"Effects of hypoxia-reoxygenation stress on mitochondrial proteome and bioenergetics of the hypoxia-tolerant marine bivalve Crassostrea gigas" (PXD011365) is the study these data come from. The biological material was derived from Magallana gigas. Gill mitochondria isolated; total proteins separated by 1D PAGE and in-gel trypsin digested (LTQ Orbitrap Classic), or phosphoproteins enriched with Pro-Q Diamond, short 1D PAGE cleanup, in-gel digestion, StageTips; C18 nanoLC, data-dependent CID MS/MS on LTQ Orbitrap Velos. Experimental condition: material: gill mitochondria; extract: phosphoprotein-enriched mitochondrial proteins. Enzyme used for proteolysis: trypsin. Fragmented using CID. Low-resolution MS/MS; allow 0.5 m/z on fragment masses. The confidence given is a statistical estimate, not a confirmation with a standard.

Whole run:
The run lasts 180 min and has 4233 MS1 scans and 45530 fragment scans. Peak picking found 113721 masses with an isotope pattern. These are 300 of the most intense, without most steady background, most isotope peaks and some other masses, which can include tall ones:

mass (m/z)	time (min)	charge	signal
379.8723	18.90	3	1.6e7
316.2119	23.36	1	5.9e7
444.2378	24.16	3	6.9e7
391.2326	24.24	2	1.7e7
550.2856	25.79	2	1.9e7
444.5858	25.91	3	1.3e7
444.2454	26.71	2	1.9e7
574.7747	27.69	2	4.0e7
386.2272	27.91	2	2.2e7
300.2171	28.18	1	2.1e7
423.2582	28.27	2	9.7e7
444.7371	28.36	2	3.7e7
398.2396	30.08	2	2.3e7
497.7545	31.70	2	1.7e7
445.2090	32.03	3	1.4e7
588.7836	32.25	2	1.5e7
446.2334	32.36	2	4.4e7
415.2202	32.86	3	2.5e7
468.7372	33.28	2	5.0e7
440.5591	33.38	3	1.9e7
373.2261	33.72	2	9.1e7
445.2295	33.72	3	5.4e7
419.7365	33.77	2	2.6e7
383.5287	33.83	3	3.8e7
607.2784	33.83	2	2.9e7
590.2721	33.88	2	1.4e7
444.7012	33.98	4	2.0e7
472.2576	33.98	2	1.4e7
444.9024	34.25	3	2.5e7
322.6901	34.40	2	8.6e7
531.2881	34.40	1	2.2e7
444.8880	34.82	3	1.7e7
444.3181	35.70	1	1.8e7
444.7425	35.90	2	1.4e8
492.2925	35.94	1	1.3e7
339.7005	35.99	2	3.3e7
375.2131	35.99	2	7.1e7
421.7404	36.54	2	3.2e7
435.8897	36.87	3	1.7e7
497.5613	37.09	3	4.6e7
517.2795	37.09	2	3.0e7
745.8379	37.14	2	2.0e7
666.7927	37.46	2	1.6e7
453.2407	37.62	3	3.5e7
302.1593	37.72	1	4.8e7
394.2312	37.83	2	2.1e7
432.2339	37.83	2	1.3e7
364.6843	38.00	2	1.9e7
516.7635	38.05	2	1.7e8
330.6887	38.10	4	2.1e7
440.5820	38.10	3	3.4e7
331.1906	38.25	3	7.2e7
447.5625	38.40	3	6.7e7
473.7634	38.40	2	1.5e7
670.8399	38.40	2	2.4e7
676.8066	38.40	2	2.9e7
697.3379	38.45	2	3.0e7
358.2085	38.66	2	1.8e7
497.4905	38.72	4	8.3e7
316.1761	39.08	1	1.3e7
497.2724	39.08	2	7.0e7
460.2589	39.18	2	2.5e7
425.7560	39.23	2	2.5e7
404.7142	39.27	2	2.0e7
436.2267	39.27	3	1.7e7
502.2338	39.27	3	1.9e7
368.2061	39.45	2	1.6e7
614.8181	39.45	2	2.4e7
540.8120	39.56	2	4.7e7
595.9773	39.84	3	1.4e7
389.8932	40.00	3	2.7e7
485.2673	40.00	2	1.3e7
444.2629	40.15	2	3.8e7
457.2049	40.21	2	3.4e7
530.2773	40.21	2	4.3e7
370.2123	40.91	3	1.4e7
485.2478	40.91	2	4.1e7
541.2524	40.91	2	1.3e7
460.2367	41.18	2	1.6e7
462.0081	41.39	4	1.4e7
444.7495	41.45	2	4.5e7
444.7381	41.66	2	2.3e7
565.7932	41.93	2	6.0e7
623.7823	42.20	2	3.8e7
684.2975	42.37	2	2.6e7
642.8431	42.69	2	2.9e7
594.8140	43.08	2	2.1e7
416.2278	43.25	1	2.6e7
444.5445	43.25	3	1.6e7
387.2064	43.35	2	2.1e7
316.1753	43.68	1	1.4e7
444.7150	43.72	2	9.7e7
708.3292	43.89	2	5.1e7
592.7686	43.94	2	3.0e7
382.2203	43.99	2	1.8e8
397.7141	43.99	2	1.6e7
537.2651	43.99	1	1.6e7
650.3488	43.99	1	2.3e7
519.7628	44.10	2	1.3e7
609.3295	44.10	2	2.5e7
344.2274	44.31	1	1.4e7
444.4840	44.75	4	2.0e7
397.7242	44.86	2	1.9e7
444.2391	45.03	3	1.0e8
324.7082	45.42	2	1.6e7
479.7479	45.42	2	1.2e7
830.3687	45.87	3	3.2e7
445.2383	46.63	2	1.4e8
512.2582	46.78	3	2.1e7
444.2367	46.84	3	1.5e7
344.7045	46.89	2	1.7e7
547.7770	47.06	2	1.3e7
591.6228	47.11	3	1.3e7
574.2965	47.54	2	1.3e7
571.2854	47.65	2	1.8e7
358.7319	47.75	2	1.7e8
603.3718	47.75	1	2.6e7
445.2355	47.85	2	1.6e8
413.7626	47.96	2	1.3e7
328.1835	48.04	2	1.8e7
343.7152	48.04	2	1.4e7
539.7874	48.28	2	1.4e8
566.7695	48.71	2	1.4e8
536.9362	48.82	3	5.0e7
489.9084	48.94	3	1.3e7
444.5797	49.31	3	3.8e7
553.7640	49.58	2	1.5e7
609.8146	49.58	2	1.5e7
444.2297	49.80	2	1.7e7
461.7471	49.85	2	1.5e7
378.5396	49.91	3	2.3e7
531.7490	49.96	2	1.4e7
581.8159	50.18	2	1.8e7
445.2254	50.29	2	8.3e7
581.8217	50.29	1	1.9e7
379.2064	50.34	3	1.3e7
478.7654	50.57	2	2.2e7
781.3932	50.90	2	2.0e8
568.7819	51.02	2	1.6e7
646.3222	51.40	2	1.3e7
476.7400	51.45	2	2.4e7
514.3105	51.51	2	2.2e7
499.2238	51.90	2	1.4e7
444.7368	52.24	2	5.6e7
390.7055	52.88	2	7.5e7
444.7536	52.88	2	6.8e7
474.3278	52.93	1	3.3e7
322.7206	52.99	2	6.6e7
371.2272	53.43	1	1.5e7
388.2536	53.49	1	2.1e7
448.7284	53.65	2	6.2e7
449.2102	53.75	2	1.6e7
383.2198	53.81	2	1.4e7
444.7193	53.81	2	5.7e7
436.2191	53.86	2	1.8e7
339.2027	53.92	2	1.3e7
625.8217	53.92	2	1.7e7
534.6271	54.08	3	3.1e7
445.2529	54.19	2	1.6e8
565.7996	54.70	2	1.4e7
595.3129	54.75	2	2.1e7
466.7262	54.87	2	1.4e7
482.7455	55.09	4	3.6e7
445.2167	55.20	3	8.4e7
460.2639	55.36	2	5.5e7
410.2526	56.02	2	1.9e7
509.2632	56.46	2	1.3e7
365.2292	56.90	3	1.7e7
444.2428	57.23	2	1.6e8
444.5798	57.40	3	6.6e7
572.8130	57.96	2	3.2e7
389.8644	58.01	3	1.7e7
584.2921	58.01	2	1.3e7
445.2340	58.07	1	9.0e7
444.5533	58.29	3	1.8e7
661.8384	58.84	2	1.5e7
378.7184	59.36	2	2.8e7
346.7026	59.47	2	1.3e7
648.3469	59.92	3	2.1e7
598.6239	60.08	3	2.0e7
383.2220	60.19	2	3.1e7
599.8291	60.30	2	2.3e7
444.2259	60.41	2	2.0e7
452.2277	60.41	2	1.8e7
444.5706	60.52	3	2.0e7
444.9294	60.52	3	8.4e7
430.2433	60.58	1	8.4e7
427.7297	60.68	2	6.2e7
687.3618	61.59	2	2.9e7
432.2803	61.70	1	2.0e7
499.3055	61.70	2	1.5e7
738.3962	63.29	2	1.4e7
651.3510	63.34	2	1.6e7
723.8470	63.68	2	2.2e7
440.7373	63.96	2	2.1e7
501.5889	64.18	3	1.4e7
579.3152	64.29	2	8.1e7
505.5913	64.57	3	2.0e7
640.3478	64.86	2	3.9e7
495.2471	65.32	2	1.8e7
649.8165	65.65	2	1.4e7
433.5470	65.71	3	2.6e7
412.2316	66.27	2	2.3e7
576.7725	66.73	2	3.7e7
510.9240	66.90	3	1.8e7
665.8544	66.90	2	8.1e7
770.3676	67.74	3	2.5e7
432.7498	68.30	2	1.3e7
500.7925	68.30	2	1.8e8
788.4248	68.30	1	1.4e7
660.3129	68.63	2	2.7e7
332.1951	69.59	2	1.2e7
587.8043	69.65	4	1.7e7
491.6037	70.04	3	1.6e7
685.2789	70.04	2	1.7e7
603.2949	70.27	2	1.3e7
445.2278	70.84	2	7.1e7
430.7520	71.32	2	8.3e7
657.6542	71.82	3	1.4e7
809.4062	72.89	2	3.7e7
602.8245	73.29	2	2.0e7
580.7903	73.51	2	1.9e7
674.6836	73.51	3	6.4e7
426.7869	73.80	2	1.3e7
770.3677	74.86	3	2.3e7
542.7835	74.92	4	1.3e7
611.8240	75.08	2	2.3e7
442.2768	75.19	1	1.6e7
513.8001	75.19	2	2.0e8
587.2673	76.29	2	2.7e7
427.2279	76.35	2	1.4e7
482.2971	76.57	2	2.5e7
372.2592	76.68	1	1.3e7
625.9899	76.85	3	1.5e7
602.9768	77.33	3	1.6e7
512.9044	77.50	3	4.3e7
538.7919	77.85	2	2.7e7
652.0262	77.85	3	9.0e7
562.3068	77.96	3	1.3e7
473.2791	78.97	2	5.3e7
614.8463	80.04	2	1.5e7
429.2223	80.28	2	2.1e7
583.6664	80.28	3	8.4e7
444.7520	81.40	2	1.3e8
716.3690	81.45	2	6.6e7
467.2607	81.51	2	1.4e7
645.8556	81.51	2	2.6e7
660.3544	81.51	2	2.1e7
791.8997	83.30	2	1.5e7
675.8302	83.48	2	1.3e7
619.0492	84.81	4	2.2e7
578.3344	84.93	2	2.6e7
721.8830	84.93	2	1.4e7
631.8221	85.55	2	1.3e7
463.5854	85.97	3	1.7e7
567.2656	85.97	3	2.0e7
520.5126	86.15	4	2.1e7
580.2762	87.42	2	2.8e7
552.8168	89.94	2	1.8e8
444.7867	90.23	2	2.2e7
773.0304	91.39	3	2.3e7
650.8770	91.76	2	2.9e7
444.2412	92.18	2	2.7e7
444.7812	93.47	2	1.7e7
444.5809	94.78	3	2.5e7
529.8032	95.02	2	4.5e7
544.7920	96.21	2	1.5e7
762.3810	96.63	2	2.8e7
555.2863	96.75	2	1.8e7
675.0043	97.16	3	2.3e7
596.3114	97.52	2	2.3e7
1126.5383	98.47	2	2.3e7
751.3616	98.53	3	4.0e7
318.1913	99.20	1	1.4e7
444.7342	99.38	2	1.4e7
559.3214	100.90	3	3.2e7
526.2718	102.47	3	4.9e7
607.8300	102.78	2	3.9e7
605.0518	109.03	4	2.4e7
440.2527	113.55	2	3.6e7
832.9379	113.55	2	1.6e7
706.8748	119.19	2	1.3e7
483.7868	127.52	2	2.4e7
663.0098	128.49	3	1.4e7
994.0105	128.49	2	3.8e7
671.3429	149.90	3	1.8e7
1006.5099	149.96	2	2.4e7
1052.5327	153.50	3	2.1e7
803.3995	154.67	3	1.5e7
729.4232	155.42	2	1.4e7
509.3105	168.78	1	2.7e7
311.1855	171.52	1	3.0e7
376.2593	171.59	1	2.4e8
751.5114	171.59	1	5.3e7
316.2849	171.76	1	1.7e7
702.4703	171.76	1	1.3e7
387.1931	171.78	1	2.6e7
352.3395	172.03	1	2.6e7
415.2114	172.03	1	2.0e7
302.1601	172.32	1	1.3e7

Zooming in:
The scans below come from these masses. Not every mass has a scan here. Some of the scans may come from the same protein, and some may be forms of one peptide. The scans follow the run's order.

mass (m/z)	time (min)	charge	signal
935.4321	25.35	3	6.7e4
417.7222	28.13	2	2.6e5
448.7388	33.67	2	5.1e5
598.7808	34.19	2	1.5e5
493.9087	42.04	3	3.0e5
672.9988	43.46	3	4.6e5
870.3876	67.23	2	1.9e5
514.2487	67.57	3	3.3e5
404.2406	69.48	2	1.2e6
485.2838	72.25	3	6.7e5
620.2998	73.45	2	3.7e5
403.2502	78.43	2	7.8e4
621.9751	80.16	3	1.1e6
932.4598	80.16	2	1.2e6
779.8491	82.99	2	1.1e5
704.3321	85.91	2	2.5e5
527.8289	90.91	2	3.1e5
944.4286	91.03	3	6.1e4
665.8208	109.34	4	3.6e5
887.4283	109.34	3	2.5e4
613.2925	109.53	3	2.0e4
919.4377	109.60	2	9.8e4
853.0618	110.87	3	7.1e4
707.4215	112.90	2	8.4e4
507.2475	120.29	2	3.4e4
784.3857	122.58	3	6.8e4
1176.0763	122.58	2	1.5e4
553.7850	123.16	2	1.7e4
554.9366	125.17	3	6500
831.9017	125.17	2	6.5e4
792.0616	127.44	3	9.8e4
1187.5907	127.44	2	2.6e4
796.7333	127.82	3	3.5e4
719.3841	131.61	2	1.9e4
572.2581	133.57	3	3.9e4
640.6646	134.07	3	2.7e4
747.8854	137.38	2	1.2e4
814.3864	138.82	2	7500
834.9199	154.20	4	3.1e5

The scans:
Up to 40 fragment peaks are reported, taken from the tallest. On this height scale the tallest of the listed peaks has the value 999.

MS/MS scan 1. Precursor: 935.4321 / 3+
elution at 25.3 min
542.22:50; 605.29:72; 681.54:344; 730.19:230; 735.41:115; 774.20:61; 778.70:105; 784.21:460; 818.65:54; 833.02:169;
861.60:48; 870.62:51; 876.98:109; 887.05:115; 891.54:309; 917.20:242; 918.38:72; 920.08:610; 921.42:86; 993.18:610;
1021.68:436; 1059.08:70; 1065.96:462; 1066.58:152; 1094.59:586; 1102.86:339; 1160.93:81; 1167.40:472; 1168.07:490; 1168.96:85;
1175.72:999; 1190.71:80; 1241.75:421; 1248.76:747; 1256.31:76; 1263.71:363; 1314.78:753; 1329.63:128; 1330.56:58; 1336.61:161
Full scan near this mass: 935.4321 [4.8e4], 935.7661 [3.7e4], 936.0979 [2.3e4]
Putative IDs: no peptide assigned

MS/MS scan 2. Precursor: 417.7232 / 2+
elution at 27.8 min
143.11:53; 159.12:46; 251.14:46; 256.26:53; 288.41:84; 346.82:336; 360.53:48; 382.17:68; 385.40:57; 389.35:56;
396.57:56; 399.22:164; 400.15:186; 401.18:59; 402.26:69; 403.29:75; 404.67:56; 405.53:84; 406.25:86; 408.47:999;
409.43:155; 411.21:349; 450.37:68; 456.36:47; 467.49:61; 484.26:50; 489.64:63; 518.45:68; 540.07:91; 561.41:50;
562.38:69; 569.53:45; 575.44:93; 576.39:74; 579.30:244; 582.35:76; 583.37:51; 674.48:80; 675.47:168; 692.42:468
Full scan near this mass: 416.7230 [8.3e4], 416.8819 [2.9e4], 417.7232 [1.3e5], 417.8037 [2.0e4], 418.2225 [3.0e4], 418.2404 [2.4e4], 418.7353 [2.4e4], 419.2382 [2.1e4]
Putative IDs: {"AAIEAMTK": "near certain, 99%"}
Assigned peaks: 408.47 is parent-H2O++, 692.42 is y6+, 346.82 is y6++, 579.30 is y5+, 675.47 is y6-NH3+, 674.48 is y6-H2O+, 562.38 is y5-NH3+, 450.37 is y4+, 385.40 is b4+, 143.11 is b2+, 256.26 is b3+, 561.41 is y5-H2O+, 456.36 is b5+

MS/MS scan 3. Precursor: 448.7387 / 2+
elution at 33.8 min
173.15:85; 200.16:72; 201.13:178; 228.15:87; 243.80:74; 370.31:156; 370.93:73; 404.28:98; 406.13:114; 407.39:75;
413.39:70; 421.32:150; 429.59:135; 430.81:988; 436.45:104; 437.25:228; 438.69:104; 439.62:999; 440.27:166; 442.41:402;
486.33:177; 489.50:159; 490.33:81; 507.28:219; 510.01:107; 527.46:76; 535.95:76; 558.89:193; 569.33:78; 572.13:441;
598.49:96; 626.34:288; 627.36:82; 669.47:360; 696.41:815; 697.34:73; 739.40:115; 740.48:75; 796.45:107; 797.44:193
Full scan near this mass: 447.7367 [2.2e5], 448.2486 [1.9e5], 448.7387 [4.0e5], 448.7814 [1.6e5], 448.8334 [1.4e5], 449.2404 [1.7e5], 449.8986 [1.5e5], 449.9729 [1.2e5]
Putative IDs: unassigned

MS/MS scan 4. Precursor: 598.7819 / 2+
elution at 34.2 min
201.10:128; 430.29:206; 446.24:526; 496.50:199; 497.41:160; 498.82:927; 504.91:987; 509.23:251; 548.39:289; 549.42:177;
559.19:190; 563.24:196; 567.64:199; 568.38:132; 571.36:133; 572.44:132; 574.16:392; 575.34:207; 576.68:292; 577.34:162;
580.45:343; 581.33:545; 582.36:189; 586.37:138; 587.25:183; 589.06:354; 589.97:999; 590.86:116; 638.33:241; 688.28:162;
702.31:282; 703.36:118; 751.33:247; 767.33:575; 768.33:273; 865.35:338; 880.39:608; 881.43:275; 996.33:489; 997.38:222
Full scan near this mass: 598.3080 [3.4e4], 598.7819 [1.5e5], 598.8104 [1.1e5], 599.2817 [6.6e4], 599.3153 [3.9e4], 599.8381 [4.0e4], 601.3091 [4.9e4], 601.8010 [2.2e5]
Putative IDs: {"TVMYQQPC[Propionamide]R": "likely, 70%"}
Assigned peaks: 589.97 is parent-H2O++, 498.82 is y7++, 446.24 is y3+, 996.33 is y7+, 574.16 is y4+, 865.35 is y6+, 548.39 is y8++, 702.31 is y5+, 751.33 is b6+, 997.38 is y7+ 13C, 201.10 is b2+, 703.36 is y5+ 13C

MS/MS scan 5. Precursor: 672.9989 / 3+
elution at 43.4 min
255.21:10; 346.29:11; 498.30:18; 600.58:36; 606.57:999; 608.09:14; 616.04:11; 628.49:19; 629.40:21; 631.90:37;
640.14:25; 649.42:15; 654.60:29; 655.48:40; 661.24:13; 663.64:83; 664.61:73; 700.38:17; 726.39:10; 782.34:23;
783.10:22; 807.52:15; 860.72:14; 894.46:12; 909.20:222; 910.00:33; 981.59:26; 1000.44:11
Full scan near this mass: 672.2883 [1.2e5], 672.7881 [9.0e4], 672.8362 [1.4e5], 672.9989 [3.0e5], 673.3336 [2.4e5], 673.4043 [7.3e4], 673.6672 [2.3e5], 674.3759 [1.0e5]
Putative IDs: none found

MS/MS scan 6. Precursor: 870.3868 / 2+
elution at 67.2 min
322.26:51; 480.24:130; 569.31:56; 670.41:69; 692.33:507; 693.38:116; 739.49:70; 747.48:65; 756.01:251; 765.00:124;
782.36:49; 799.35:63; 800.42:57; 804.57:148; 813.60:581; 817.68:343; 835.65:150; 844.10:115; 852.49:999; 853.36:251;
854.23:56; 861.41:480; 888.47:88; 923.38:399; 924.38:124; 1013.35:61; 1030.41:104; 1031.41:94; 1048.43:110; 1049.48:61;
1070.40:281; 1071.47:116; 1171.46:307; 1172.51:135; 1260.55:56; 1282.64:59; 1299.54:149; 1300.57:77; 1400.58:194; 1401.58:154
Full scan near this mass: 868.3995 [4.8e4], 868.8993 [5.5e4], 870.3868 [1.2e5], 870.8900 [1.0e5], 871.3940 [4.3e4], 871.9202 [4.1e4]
Putative IDs: {"NPQTQTFAC[Carbamidomethyl]PDGFEK": "near certain, 99%"}
Assigned peaks: 852.49 is y7+, 813.60 is y14++, 692.33 is y6+, 861.41 is parent-H2O++, 923.38 is y8+, 1171.46 is y10+, 1070.40 is y9+, 756.01 is y13-H2O++, 853.36 is y7+ 13C, 1400.58 is y12+, 1401.58 is y12+ 13C, 1299.54 is y11+, 804.57 is y14-H2O++, 1172.51 is y10+ 13C, 480.24 is y4+, 765.00 is y13++, 924.38 is y8+ 13C, 1071.47 is y9+ 13C, 693.38 is y6+ 13C, 1048.43 is b9+, 1030.41 is b9-H2O+, 888.47 is b8+, 670.41 is b6+, 799.35 is b7-H2O+, 1049.48 is b9+ 13C, 1282.64 is y11-NH3+, 569.31 is b5+, 1260.55 is b11+, 322.26 is b3-H2O+

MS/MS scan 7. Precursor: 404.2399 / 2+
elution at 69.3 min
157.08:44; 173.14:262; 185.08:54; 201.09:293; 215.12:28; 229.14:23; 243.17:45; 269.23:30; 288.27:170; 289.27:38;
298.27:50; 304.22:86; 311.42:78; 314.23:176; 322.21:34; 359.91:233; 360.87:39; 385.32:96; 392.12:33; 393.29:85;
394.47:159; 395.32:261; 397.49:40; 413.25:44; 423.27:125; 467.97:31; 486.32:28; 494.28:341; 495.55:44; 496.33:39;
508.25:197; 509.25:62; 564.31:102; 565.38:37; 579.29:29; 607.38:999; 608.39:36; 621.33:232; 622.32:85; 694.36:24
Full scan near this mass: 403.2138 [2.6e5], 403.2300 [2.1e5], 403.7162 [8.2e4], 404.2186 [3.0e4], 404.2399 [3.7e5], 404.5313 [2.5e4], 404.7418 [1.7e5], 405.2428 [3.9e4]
Putative IDs: {"SLLATFR": "very likely, 95%"}
Assigned peaks: 607.38 is y5+, 494.28 is y4+, 201.09 is b2+, 173.14 is a2+, 395.32 is parent-H2O++, 314.23 is b3+, 423.27 is y3+, 385.32 is b4+, 304.22 is y2-H2O+ or y5++, 157.08 is y1-H2O+, 608.39 is y5+ 13C, 322.21 is y2+, 486.32 is b5+

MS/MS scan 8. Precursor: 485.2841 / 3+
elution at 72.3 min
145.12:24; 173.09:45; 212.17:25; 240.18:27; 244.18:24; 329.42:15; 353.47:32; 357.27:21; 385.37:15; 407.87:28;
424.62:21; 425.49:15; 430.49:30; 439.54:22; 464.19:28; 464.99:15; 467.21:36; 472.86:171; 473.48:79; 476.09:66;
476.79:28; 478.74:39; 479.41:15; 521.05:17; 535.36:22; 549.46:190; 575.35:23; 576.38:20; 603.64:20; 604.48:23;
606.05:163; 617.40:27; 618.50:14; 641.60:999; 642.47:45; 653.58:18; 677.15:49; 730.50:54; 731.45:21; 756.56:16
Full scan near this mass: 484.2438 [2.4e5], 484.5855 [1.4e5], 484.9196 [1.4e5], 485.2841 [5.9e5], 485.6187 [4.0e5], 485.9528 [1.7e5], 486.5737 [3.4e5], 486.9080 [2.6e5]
Putative IDs: {"TAALGILGKDEPIR": "near certain, 99%"}
Assigned peaks: 641.60 is y12++, 549.46 is y10++, 606.05 is y11++, 677.15 is y13++, 173.09 is b2+, 407.87 is y7++, 464.19 is y8++, 145.12 is a2+, 244.18 is b3+, 535.36 is b11++, 357.27 is b4+

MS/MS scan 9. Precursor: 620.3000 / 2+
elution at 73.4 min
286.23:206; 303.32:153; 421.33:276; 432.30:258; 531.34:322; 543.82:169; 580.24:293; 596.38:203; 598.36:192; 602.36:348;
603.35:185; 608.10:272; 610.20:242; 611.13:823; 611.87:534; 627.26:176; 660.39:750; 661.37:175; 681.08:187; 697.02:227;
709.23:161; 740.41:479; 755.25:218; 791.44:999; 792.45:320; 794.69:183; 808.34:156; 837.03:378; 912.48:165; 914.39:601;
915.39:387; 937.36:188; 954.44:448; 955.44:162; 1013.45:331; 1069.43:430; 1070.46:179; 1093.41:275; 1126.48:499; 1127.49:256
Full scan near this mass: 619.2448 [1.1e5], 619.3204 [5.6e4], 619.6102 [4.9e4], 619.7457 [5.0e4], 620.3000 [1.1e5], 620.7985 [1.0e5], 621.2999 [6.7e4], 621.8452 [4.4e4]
Putative IDs: {"IGDYMEVEGVK": "near certain, 99%"}
Assigned peaks: 791.44 is y7+, 611.13 is parent-H2O++, 660.39 is y6+, 1126.48 is y10+, 954.44 is y8+, 1069.43 is y9+, 531.34 is y5+, 792.45 is y7+ 13C, 580.24 is b5+, 1093.41 is b10+, 432.30 is y4+, 1127.49 is y10+ 13C, 286.23 is b3+ or y3-NH3+, 937.36 is b8+, 1070.46 is y9+ 13C, 661.37 is y6+ 13C, 955.44 is y8+ 13C, 709.23 is b6+, 808.34 is b7+, 303.32 is y3+

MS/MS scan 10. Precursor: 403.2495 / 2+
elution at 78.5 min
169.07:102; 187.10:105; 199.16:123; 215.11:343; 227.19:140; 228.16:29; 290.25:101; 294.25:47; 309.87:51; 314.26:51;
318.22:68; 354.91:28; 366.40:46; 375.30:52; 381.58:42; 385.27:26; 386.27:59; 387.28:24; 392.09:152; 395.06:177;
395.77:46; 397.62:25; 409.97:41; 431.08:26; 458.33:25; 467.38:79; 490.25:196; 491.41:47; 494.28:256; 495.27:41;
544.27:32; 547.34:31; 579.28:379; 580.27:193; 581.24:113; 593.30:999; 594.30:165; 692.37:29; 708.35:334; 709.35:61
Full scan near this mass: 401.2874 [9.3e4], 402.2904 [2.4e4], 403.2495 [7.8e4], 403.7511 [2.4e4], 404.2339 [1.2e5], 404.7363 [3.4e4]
Putative IDs: {"ILGFISR": "long shot, 30%", "IIGFLSR": "long shot, 30%"}
Leucine and isoleucine cannot be told apart here.
Assigned peaks for the first candidate: 579.28 is y5+, 580.27 is y5+ 13C, 227.19 is b2+, 199.16 is a2+, 290.25 is y5++, 375.30 is y3+, 544.27 is b5+, 692.37 is y6+

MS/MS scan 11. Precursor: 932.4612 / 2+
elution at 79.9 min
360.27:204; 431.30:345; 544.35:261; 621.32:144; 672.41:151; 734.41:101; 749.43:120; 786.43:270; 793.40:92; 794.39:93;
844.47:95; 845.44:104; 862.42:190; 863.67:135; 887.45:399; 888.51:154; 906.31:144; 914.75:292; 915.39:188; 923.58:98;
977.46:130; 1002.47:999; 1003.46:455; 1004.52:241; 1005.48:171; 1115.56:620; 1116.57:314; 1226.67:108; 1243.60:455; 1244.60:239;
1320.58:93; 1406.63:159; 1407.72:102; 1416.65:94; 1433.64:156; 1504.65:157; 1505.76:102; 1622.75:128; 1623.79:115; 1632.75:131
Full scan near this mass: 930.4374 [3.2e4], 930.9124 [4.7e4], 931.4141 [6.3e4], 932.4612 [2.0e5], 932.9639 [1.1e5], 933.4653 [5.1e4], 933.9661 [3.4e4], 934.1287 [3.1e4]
Putative IDs: {"LQDTYQLDTNQLAQGR": "near certain, 99%"}
Assigned peaks: 1002.47 is y9+, 1115.56 is y10+, 1003.46 is y9+ 13C, 1243.60 is y11+, 887.45 is y8+, 431.30 is y4+, 1116.57 is y10+ 13C, 786.43 is y7+, 544.35 is y5+, 1244.60 is y11+ 13C, 360.27 is y3+, 862.42 is b7+, 1406.63 is y12+, 1504.65 is b13+, 1433.64 is b12+, 888.51 is y8+ 13C, 672.41 is y6+, 621.32 is b5+, 1632.75 is b14+, 977.46 is b8+, 1622.75 is y14+, 749.43 is b6+, 1623.79 is y14+ 13C, 1226.67 is y11-NH3+, 845.44 is b7-NH3+, 1505.76 is b13+ 13C, 1407.72 is y12+ 13C, 923.58 is parent-H2O++, 844.47 is b7-H2O+, 1416.65 is b12-NH3+, 1320.58 is b11+

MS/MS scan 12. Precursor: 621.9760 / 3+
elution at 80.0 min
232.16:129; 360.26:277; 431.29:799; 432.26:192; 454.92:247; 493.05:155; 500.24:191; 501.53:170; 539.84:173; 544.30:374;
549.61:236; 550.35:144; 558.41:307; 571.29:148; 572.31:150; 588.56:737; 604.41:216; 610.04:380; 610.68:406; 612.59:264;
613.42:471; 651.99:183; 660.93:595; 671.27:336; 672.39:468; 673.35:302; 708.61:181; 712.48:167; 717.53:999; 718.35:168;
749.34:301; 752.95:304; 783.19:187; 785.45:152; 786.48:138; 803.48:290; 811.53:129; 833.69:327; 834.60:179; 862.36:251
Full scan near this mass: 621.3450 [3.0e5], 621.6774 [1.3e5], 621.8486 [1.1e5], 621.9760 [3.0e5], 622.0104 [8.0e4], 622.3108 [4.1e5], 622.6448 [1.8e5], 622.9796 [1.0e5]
Same neutral mass as scan 11, at another charge and at about the same time. The peaks in common include scan 11's b6+, b7+, y3+, y4+, y5+ and y6+.
Putative IDs: {"LQDTYQLDTNQLAQGR": "near certain, 99%"}
Assigned peaks: 717.53 is b12++, 431.29 is y4+, 660.93 is b11++, 672.39 is y6+, 544.30 is y5+, 558.41 is y10++, 752.95 is b13++, 749.34 is b6+, 360.26 is y3+, 862.36 is b7+, 432.26 is y4+ 13C, 651.99 is b11-H2O++, 539.84 is b9++, 232.16 is y2+

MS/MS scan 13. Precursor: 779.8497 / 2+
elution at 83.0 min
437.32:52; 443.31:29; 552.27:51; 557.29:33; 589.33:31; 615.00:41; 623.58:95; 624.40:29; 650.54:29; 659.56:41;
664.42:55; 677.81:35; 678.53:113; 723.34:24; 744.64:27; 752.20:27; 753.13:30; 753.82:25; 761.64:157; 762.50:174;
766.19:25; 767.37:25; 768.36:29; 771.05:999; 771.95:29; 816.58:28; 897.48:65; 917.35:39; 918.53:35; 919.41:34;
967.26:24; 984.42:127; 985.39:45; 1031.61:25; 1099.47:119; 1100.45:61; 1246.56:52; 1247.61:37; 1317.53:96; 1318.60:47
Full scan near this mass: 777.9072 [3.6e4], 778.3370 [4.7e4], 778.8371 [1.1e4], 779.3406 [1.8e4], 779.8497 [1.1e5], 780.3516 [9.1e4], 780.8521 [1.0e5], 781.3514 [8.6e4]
Putative IDs: {"QLAFDSNC[Carbamidomethyl]ADYVR": "near certain, 99%"}
Assigned peaks: 771.05 is parent-H2O++, 984.42 is y8+, 1099.47 is y9+, 1317.53 is y11+, 623.58 is y10++ or y5+, 897.48 is y7+, 1100.45 is y9+ 13C, 1246.56 is y10+, 437.32 is y3+, 552.27 is y4+, 1318.60 is y11+ 13C, 985.39 is y8+ 13C, 1247.61 is y10+ 13C, 557.29 is b5-H2O+, 443.31 is b4-NH3+

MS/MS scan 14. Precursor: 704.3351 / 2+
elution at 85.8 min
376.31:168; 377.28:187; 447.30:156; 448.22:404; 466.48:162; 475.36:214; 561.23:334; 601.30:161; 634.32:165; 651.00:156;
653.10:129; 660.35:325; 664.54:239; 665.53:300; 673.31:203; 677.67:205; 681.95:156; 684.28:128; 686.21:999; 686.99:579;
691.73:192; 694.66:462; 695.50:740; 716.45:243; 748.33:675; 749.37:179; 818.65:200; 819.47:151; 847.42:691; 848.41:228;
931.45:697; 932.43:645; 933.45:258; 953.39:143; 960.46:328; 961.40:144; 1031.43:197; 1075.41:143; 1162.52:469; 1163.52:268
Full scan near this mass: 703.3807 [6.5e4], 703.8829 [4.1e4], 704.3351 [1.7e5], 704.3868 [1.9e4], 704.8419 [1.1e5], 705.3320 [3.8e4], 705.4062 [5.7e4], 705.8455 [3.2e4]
Putative IDs: not identified

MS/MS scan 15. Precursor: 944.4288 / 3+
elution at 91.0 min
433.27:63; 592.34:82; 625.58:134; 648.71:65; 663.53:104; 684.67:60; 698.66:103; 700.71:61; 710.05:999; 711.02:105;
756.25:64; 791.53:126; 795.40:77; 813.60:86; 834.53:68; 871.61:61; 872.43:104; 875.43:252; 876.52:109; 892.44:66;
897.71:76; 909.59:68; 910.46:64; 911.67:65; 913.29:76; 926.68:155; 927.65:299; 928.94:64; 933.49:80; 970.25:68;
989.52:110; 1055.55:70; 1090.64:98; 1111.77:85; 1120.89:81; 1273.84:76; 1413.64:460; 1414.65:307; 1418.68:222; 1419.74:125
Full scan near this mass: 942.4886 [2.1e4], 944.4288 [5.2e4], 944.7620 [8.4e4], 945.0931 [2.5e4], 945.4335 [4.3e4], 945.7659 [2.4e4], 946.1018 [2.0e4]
Putative IDs: {"TAISSYFQHNTYPGC[Propionamide]TNPDAPNFSK": "toss-up, 40%"}
Assigned peaks: 710.05 is y13++, 1413.64 is b12+, 1414.65 is b12+ 13C, 875.43 is y8+, 1418.68 is y13+, 791.53 is y14++, 1419.74 is y13+ 13C, 989.52 is y9+, 876.52 is y8+ 13C, 663.53 is y6+, 1090.64 is y10+, 1111.77 is b20-H2O++, 592.34 is y5+, 1120.89 is b20++, 1273.84 is y22++, 871.61 is b15++

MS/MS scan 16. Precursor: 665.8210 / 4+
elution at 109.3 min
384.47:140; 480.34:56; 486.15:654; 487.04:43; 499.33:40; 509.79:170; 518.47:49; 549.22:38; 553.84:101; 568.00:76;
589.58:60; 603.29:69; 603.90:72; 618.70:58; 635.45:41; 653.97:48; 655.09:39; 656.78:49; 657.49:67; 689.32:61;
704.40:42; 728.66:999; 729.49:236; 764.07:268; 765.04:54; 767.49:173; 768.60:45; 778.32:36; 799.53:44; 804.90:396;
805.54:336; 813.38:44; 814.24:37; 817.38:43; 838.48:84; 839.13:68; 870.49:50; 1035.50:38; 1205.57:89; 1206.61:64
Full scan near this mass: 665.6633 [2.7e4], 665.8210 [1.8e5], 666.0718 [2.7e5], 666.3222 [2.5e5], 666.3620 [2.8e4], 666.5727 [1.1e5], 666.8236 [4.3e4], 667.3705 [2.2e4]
Putative IDs: {"FTLDWDKEVAPNFQSDPESAVHK": "very likely, 90%"}
Assigned peaks: 728.66 is y13++, 486.15 is y13+++, 804.90 is y21+++, 764.07 is y14++, 767.49 is y7+, 509.79 is y14+++, 384.47 is y7++, 1205.57 is b10+, 568.00 is b9++, 603.29 is b10++, 518.47 is b8++, 768.60 is y7+ 13C, 813.38 is y15++, 549.22 is y10++, 1035.50 is b8+, 778.32 is b6+

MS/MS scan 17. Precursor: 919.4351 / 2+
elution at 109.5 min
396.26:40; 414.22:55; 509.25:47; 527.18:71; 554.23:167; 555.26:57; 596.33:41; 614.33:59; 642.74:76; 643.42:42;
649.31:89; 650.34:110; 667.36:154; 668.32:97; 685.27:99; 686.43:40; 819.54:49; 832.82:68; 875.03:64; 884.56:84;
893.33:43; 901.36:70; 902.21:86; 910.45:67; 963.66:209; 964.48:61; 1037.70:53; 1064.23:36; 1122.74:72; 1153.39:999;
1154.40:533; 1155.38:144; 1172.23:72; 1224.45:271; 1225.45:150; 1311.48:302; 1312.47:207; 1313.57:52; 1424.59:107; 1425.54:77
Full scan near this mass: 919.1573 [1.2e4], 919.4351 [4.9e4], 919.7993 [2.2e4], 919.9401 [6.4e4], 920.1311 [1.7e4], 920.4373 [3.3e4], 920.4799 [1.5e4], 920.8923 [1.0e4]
Putative IDs: {"SLNVLSAPYEDSWGSGR": "very likely, 90%"}
Assigned peaks: 1153.39 is y10+, 1154.40 is y10+ 13C, 1311.48 is y12+, 1224.45 is y11+, 1312.47 is y12+ 13C, 667.36 is b7-H2O+, 1225.45 is y11+ 13C, 1424.59 is y13+, 685.27 is b7+, 649.31 is y6+, 1425.54 is y13+ 13C, 527.18 is b5+, 910.45 is parent-H2O++, 614.33 is b6+, 414.22 is b4+, 819.54 is y15++, 509.25 is b5-H2O+, 893.33 is y8+, 596.33 is b6-H2O+, 686.43 is b7+ 13C, 396.26 is b4-H2O+

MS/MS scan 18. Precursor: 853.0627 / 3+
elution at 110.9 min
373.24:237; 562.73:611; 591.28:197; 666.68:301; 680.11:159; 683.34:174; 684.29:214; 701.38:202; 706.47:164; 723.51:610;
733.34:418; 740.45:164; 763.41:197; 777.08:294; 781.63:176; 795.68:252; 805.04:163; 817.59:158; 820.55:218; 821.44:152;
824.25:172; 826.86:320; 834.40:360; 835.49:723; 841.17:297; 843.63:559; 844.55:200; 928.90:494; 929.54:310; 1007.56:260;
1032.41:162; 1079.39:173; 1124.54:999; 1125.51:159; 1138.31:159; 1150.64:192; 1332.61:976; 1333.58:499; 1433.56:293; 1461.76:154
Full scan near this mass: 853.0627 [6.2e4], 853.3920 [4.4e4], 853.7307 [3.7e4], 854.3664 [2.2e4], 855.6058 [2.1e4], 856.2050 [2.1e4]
Putative IDs: {"EANVESAPAYSGEQPPSYESIFGK": "very likely, 90%"}
Assigned peaks: 1124.54 is y10+, 562.73 is y10++, 843.63 is y7+, 928.90 is y17++, 1433.56 is b14+, 684.29 is b7-NH3+, 701.38 is b7+, 844.55 is y7+ 13C, 763.41 is y14++, 683.34 is b7-H2O+, 1032.41 is b10+, 1125.51 is y10+ 13C

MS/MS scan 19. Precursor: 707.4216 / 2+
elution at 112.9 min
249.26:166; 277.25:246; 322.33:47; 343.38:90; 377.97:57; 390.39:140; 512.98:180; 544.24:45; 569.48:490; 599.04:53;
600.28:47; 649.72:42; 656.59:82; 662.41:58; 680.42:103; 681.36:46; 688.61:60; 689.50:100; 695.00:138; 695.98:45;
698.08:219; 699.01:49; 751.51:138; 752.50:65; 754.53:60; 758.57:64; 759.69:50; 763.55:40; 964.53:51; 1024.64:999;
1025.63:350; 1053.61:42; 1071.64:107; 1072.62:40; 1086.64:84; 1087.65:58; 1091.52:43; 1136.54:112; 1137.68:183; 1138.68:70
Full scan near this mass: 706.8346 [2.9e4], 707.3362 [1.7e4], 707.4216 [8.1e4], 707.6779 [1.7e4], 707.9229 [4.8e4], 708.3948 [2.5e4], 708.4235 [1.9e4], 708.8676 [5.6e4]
Putative IDs: {"YLLPDGVVTIPVK": "very likely, 90%"}
Assigned peaks: 1024.64 is y10+, 569.48 is y11++, 1025.63 is y10+ 13C, 277.25 is b2+, 1137.68 is y11+, 512.98 is y10++, 249.26 is a2+, 390.39 is b3+, 1071.64 is b10+, 343.38 is y3+, 656.59 is y6+, 1138.68 is y11+ 13C, 758.57 is b7+, 1053.61 is b10-H2O+, 1072.62 is b10+ 13C

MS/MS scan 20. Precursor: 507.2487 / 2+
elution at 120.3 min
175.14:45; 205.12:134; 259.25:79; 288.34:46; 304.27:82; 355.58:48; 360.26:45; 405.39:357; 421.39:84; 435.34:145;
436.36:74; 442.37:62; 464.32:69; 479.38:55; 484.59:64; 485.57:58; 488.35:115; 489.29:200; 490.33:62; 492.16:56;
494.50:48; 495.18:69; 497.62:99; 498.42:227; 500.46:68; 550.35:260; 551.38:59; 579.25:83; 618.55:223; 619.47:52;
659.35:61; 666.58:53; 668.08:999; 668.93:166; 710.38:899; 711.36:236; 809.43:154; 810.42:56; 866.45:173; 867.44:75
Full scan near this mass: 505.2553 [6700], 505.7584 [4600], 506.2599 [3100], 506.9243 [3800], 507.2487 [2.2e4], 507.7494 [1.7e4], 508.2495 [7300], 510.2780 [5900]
Putative IDs: {"FGVC[Carbamidomethyl]DFLR": "near certain, 99%"}
Assigned peaks: 710.38 is y5+, 405.39 is y6++, 550.35 is y4+, 711.36 is y5+ 13C, 498.42 is parent-H2O++, 866.45 is y7+, 809.43 is y6+, 435.34 is y3+, 205.12 is b2+, 579.25 is b5+, 304.27 is b3+, 867.44 is y7+ 13C, 464.32 is b4+, 551.38 is y4+ 13C, 810.42 is y6+ 13C, 288.34 is y2+, 175.14 is y1+

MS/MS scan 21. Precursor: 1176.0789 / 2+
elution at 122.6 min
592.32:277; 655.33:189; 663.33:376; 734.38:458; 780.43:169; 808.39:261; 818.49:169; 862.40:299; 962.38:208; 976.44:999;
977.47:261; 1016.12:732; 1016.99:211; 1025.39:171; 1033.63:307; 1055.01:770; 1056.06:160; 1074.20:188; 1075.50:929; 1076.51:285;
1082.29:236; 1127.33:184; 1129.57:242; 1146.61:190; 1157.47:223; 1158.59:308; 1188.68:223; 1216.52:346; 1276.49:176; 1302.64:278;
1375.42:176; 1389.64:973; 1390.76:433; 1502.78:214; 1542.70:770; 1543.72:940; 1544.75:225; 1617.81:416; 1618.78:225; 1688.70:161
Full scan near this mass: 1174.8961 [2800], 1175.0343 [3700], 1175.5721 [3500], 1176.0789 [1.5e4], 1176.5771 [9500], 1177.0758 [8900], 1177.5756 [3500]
Putative IDs: {"STLGC[Carbamidomethyl]SGADISNIVNQAAFQAAR": "near certain, 99%"}
Assigned peaks: 976.44 is y9+, 1389.64 is y13+, 1075.50 is y10+, 734.38 is y7+, 1390.76 is y13+ 13C, 1617.81 is y15+, 663.33 is y6+, 862.40 is y8+, 1076.51 is y10+ 13C, 1302.64 is y12+, 592.32 is y5+, 977.47 is y9+ 13C, 1082.29 is y21++, 1618.78 is y15+ 13C, 1188.68 is y11+, 1502.78 is y14+, 962.38 is b10+, 1276.49 is b13+, 1025.39 is y20++, 1688.70 is b17+

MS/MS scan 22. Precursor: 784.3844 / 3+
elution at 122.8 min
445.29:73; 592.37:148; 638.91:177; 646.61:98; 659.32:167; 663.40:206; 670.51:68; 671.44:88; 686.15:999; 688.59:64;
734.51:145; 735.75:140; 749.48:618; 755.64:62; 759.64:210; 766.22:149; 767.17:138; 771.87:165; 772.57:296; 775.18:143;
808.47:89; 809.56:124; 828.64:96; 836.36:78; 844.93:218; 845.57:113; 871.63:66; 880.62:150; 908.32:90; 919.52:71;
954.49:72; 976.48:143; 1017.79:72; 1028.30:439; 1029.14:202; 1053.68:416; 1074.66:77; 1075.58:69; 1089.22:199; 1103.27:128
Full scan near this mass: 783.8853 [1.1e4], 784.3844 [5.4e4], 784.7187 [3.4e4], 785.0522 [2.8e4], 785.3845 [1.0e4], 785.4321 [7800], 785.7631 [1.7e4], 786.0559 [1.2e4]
Same neutral mass as scan 21, in a different charge state and at about the same time. Recurring here: that scan's y5+, y7+ and y9+.
Putative IDs: {"STLGC[Carbamidomethyl]SGADISNIVNQAAFQAAR": "very likely, 90%"}
Assigned peaks: 1053.68 is b21++, 844.93 is b17++ or y16++, 663.40 is y6+ or b7+, 1089.22 is b22++, 638.91 is b13++, 880.62 is b18++, 592.37 is y5+, 734.51 is y7+, 976.48 is y9+, 809.56 is y15++ or b16++, 445.29 is y4+, 871.63 is b18-H2O++, 688.59 is b14++

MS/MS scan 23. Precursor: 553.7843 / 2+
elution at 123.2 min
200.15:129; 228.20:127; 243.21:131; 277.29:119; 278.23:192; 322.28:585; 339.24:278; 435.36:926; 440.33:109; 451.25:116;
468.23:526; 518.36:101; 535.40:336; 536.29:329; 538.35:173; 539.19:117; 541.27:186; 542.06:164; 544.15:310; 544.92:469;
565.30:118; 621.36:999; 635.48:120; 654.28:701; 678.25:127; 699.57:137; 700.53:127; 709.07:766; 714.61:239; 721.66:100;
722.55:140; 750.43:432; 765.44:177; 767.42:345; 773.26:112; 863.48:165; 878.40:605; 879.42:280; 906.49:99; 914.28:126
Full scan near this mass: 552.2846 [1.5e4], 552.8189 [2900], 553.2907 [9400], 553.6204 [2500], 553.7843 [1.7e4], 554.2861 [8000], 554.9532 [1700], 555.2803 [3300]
Putative IDs: {"ENLEWLFR": "near certain, 99%"}
Assigned peaks: 621.36 is y4+, 435.36 is y3+, 654.28 is b5-H2O+, 322.28 is y2+, 468.23 is b4-H2O+, 544.92 is parent-H2O++, 750.43 is y5+, 767.42 is b6-H2O+, 339.24 is b3-H2O+, 863.48 is y6+

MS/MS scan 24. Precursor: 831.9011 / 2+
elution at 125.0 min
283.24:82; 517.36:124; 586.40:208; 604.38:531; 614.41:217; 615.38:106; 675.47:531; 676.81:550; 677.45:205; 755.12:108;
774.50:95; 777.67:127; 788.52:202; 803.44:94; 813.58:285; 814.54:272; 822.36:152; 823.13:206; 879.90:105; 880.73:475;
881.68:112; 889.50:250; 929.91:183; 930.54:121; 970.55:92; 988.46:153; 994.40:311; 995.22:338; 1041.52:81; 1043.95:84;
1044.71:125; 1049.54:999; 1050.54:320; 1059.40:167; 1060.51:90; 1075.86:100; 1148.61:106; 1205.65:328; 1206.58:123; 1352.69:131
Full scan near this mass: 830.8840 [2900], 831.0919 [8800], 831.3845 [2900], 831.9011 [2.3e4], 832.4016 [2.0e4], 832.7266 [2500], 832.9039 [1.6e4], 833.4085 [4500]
Putative IDs: {"YFFGVC[Carbamidomethyl]TLASNLDR": "near certain, 99%"}
Assigned peaks: 1049.54 is y9+, 676.81 is y12++, 604.38 is y5+, 675.47 is y6+, 1205.65 is y11+, 1050.54 is y9+ 13C, 889.50 is y8+, 614.41 is b5+, 586.40 is a5+, 823.13 is parent-H2O++, 788.52 is y7+, 1059.40 is b9+, 988.46 is b8+, 1352.69 is y12+, 517.36 is y4+, 1206.58 is y11+ 13C, 1148.61 is y10+, 615.38 is b5+ 13C, 774.50 is b6+, 970.55 is b8-H2O+, 1060.51 is b9+ 13C, 283.24 is a2+, 1041.52 is b9-H2O+

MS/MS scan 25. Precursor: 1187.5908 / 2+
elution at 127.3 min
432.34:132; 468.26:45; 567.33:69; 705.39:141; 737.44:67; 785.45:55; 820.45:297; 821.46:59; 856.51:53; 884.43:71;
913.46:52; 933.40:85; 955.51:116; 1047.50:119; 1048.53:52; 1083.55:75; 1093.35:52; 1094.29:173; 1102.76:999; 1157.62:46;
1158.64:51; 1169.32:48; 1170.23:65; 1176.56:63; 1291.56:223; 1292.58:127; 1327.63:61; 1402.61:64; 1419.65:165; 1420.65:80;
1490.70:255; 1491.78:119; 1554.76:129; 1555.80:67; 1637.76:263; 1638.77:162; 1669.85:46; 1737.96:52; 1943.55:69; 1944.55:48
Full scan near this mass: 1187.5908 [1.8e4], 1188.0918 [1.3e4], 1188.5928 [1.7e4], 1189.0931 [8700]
Putative IDs: {"AVPIEQVFAQDENIDC[Carbamidomethyl]IGVTR": "near certain, 99%"}
Assigned peaks: 1102.76 is y19++, 820.45 is y7+, 1637.76 is y14+, 1490.70 is y13+, 1291.56 is y11+, 1419.65 is y12+, 1638.77 is y14+ 13C, 705.39 is y6+, 432.34 is y4+, 1554.76 is b14+, 1292.58 is y11+ 13C, 1491.78 is y13+ 13C, 1047.50 is y9+, 955.51 is b9+, 933.40 is y8+, 1420.65 is y12+ 13C, 1083.55 is b10+, 884.43 is b8+, 737.44 is b7+, 1555.80 is b14+ 13C, 1402.61 is y12-NH3+, 1176.56 is y10+, 1327.63 is b12+, 821.46 is y7+ 13C, 856.51 is a8+, 1048.53 is y9+ 13C, 1158.64 is y10-H2O+, 1669.85 is b15+

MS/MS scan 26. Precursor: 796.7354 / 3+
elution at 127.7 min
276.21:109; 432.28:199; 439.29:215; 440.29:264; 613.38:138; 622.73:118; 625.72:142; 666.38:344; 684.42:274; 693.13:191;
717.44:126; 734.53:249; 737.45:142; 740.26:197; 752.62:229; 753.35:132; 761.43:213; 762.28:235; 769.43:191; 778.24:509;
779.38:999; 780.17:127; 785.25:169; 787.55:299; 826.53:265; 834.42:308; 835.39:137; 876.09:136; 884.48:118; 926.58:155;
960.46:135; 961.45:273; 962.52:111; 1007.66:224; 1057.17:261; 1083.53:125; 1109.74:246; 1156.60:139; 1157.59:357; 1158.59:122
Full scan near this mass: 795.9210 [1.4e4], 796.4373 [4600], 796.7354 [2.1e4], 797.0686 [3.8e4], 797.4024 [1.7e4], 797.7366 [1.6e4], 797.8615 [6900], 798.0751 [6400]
Compared with scan 25, the neutral mass is about 14.02 Da heavier. Recurring here: that scan's b7+, b8+, b10+ and y4+. Shifted by that mass, divided by the ion's charge: that scan's y7+ to 834.42, y19++ to 1109.74.
Putative IDs: {"AVPIEQVFAQDENIDC[Propionamide]IGVTR": "likely, 70%"}
Assigned peaks: 778.24 is b14++, 834.42 is y7+, 826.53 is y14++ or b15-H2O++, 1057.17 is b19++, 1109.74 is y19++, 1007.66 is b18++, 432.28 is y4+, 737.45 is b7+, 876.09 is y15++, 753.35 is y13++, 717.44 is y12++, 1083.53 is b10+, 884.48 is b8+, 276.21 is y2+

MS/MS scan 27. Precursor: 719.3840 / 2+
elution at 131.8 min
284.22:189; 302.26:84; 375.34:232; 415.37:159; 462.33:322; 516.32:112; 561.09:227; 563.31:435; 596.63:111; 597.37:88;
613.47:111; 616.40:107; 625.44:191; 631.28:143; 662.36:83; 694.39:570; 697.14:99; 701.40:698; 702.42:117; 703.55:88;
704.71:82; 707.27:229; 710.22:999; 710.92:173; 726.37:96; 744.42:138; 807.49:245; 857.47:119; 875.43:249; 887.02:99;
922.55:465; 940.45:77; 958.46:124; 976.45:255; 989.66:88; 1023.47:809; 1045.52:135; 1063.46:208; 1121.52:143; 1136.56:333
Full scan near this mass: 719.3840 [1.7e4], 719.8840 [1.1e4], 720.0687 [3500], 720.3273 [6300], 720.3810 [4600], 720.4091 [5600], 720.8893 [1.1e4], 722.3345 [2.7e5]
Putative IDs: {"STIITDIMTSSLR": "near certain, 99%"}
Assigned peaks: 710.22 is parent-H2O++, 1023.47 is y9+, 694.39 is y6+, 922.55 is y8+, 563.31 is y5+, 1136.56 is y10+, 462.33 is y4+, 976.45 is b9+, 875.43 is b8+, 807.49 is y7+, 375.34 is y3+, 1063.46 is b10+, 625.44 is y11++, 284.22 is b3-H2O+, 415.37 is b4+, 631.28 is b6+, 744.42 is b7+, 1045.52 is b10-H2O+, 958.46 is b9-H2O+, 857.47 is b8-H2O+, 516.32 is b5+, 726.37 is b7-H2O+, 302.26 is b3+

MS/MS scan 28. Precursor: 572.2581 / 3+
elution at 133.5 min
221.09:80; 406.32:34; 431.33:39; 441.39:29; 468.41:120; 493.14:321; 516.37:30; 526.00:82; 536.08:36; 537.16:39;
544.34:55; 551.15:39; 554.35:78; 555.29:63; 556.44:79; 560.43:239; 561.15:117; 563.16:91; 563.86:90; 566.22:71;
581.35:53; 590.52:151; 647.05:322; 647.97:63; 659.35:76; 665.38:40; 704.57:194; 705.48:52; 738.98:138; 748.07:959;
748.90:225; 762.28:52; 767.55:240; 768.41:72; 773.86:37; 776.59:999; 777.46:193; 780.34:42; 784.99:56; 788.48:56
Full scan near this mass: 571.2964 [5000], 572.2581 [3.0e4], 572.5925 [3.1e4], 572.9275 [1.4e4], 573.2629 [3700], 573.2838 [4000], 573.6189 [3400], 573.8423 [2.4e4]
Putative IDs: {"YGSDLEDFEDLFHK": "near certain, 99%"}
Assigned peaks: 776.59 is y13++, 748.07 is y12++, 647.05 is y10++, 767.55 is y13-H2O++, 704.57 is y11++, 590.52 is y9++, 738.98 is y12-H2O++, 468.41 is y7++, 526.00 is y8++, 221.09 is b2+, 659.35 is y5+, 788.48 is y6+, 784.99 is b13++, 544.34 is y4+, 762.28 is b7-H2O+, 780.34 is b7+, 665.38 is b6+, 431.33 is y3+

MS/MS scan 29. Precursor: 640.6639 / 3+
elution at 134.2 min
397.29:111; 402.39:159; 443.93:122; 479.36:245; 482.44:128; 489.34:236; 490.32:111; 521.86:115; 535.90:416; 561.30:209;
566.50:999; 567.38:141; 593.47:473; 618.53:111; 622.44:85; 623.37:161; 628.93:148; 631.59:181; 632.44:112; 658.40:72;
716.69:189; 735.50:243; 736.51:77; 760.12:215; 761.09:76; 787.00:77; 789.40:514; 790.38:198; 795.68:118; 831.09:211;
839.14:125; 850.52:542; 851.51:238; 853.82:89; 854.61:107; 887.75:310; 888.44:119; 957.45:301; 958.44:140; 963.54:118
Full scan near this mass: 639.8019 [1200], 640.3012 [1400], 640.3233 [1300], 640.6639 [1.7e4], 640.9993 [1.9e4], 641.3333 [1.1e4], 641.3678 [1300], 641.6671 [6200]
Putative IDs: {"DIKGDEMPAIDVFSAAIK": "near certain, 99%"}
Assigned peaks: 566.50 is y11++, 850.52 is y8+, 789.40 is b7+, 593.47 is b11++, 535.90 is b10++, 887.75 is b17++, 957.45 is b9+, 479.36 is b9++, 735.50 is y7+, 851.51 is y8+ 13C, 489.34 is y5+, 760.12 is b14++, 831.09 is b16++, 790.38 is b7+ 13C, 716.69 is b13++, 402.39 is y4+, 958.44 is b9+ 13C, 482.44 is y9++, 443.93 is b8++, 795.68 is b15++, 963.54 is y9+, 397.29 is b4-NH3+, 736.51 is y7+ 13C, 658.40 is b6+

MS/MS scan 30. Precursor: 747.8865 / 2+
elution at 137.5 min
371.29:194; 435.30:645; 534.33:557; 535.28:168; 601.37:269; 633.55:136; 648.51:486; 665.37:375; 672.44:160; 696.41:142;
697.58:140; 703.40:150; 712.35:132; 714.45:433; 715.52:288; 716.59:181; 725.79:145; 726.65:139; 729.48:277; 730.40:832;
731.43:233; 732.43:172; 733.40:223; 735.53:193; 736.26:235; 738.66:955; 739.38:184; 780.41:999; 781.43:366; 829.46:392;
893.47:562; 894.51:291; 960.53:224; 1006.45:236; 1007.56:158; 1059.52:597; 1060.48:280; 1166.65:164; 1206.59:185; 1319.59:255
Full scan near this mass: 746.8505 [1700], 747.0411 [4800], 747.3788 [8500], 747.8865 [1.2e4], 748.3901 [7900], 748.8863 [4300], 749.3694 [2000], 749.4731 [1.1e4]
Putative IDs: {"VVEC[Carbamidomethyl]LLDMVM[Oxidation]LR as its M+1 isotope": "very likely, 90%"}
Assigned peaks: 780.41 is y6+, 738.66 is parent-H2O++, 435.30 is y3+, 1059.52 is b9+, 893.47 is y7+, 534.33 is y4+, 648.51 is y10++, 714.45 is b6+, 829.46 is b7+, 665.37 is y5+, 781.43 is y6+ 13C, 894.51 is y7+ 13C, 1060.48 is b9+ 13C, 601.37 is b5+, 1319.59 is b11+, 1006.45 is y8+, 960.53 is b8+, 1206.59 is b10+, 535.28 is y4+ 13C, 1166.65 is y9+, 1007.56 is y8+ 13C, 696.41 is b6-H2O+

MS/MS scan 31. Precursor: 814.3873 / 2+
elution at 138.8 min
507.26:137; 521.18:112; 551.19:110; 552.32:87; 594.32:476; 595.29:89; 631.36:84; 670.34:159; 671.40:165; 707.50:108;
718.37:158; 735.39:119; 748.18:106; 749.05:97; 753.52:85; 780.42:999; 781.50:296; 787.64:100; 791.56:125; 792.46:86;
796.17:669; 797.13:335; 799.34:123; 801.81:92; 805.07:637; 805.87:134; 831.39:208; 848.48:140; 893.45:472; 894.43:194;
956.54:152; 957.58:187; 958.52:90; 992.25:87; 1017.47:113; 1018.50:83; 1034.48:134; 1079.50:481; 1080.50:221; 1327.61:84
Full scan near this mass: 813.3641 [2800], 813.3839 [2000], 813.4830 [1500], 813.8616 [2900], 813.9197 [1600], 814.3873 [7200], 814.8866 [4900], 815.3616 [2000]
Putative IDs: {"VDNGYWIWSFQGR": "near certain, 99%"}
Assigned peaks: 780.42 is y6+, 805.07 is parent-H2O++, 1079.50 is y8+, 594.32 is y5+, 893.45 is y7+, 781.50 is y6+ 13C, 1080.50 is y8+ 13C, 831.39 is b7-NH3+, 894.43 is y7+ 13C, 718.37 is b6-NH3+, 848.48 is b7+, 507.26 is y4+, 1034.48 is b8+, 735.39 is b6+, 1017.47 is b8-NH3+, 521.18 is a5+, 707.50 is y11++, 595.29 is y5+ 13C, 1018.50 is b8-NH3+ 13C

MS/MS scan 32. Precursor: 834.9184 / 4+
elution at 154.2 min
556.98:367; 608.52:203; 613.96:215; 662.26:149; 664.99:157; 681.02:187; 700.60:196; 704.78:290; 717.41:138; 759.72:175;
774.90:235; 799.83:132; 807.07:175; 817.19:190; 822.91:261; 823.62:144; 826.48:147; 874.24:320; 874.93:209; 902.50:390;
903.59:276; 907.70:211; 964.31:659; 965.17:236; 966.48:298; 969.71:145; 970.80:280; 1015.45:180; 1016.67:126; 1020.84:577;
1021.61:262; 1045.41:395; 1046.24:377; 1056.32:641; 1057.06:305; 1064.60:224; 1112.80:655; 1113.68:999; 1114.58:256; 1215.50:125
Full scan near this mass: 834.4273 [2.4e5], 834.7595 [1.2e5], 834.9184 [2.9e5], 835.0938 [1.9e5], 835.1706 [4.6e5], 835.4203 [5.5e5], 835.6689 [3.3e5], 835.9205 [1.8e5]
Putative IDs: {"IASDFADHSEAALAGDKNLLANPINAYLYMK": "very likely, 90%"}
Assigned peaks: 964.31 is b19++, 1112.80 is y9+ or b22++, 1056.32 is b21++, 1020.84 is b20++ or b29+++, 902.50 is y7+, 556.98 is y9++, 874.24 is b26+++, 966.48 is b28+++, 903.59 is y7+ 13C, 774.90 is b23+++, 613.96 is y10++, 907.70 is b18++, 608.52 is b12++, 700.60 is b14++, 681.02 is b20+++, 1015.45 is y8+, 664.99 is b13++, 969.71 is y17++, 717.41 is y5+, 1215.50 is b12+

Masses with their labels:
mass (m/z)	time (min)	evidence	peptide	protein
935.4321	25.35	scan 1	unassigned	-
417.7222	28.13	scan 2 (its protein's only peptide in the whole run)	AAIEAMTK	Peroxisomal 2,4-dienoyl-CoA reductase [(3E)-enoyl-CoA-producing] (A0A8W8KJ19) (rests on one peptide)
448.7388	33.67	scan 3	unassigned	-
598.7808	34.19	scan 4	TVMYQQPC[Propionamide]R (uncertain)	VWFA domain-containing protein (A0A8W8MZW5), if the peptide is right
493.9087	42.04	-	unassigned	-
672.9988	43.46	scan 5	unassigned	-
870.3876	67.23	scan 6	NPQTQTFAC[Carbamidomethyl]PDGFEK	MACPF domain-containing protein (A0A8W8LX57)
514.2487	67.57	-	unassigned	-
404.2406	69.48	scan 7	SLLATFR	60S ribosomal protein L3 (K1Q1F4)
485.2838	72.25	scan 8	TAALGILGKDEPIR	Rieske domain-containing protein (A0A8W8KNR7)
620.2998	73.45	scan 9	IGDYMEVEGVK	thioredoxin-disulfide reductase (NADPH) (K1PU86)
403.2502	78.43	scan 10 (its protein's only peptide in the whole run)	ILGFISR (only a guess)	Phosphatidylinositol glycan anchor biosynthesis class U protein (A0A8W8JXM5), if the peptide is right (rests on one peptide)
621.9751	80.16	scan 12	LQDTYQLDTNQLAQGR	procollagen-proline 4-dioxygenase (A0A8W8IJV7)
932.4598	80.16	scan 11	LQDTYQLDTNQLAQGR	procollagen-proline 4-dioxygenase (A0A8W8IJV7)
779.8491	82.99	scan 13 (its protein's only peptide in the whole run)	QLAFDSNC[Carbamidomethyl]ADYVR	Phosphatidate cytidylyltransferase, mitochondrial (A0A8W8I8R6) (rests on one peptide)
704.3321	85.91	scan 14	unassigned	-
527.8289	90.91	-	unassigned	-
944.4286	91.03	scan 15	TAISSYFQHNTYPGC[Propionamide]TNPDAPNFSK (only a guess)	MACPF domain-containing protein (A0A8W8LX57), if the peptide is right
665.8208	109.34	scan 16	FTLDWDKEVAPNFQSDPESAVHK	procollagen-proline 4-dioxygenase (A0A8W8IJV7)
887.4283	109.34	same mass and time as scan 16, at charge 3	FTLDWDKEVAPNFQSDPESAVHK	procollagen-proline 4-dioxygenase (A0A8W8IJV7)
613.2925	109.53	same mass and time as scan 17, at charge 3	SLNVLSAPYEDSWGSGR	VWFA domain-containing protein (A0A8W8MZW5)
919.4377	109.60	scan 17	SLNVLSAPYEDSWGSGR	VWFA domain-containing protein (A0A8W8MZW5)
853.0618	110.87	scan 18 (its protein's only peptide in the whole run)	EANVESAPAYSGEQPPSYESIFGK	Uncharacterized protein (K1RRH6) (rests on one peptide)
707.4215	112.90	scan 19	YLLPDGVVTIPVK	MACPF domain-containing protein (A0A8W8LX57)
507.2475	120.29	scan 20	FGVC[Carbamidomethyl]DFLR	Phosphodiesterase (A0A8W8I9G5)
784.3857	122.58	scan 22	STLGC[Carbamidomethyl]SGADISNIVNQAAFQAAR	AAA+ ATPase domain-containing protein (A0A8W8MV81)
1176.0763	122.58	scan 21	STLGC[Carbamidomethyl]SGADISNIVNQAAFQAAR	AAA+ ATPase domain-containing protein (A0A8W8MV81)
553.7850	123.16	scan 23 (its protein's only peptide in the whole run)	ENLEWLFR	G-protein coupled receptors family 1 profile domain-containing protein (A0A8W8J4U6) (rests on one peptide)
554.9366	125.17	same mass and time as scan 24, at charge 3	YFFGVC[Carbamidomethyl]TLASNLDR	MRH domain-containing protein (A0A8W8KJE6)
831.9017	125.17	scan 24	YFFGVC[Carbamidomethyl]TLASNLDR	MRH domain-containing protein (A0A8W8KJE6)
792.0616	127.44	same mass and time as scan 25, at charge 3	AVPIEQVFAQDENIDC[Carbamidomethyl]IGVTR	60S ribosomal protein L3 (K1Q1F4)
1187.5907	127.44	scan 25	AVPIEQVFAQDENIDC[Carbamidomethyl]IGVTR	60S ribosomal protein L3 (K1Q1F4)
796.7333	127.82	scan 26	AVPIEQVFAQDENIDC[Propionamide]IGVTR (uncertain)	60S ribosomal protein L3 (K1Q1F4), if the peptide is right
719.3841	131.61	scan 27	STIITDIMTSSLR	VWFA domain-containing protein (A0A8W8MZW5)
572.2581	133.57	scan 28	YGSDLEDFEDLFHK	Novel STAND NTPase 3 domain-containing protein (A0A8W8JQM0)
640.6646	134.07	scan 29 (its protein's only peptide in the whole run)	DIKGDEMPAIDVFSAAIK	Heat shock 70 kDa protein 12B (K1QHK5) (rests on one peptide)
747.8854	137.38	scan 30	VVEC[Carbamidomethyl]LLDMVM[Oxidation]LR as its M+1 isotope	small monomeric GTPase (A0A8W8MZS9)
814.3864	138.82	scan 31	VDNGYWIWSFQGR	Eukaryotic translation initiation factor 3 subunit B (K1R9T2)
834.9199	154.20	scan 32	IASDFADHSEAALAGDKNLLANPINAYLYMK	procollagen-proline 4-dioxygenase (A0A8W8IJV7)

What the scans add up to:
- Scans 6 and 19: 2 peptides of MACPF domain-containing protein (A0A8W8LX57, Magallana gigas). These scans cover residues 75-87 and 406-420 of its 700 residues. Scan 15 may belong here too.
- Scans 7 and 25: 2 peptides of 60S ribosomal protein L3 (CGI_10010529, K1Q1F4, Magallana gigas). These scans cover residues 287-307 and 433-439 of its 484 residues. Scan 26 may belong here too.
- Scans 11, 12, 16 and 32: 3 peptides of procollagen-proline 4-dioxygenase (A0A8W8IJV7, Magallana gigas). These scans cover residues 59-89, 91-113 and 138-153 of its 538 residues.
- Scans 17 and 27: 2 peptides of VWFA domain-containing protein (A0A8W8MZW5, Magallana gigas). These scans cover residues 397-409 and 741-757 of its 1122 residues. Scan 4 may belong here too.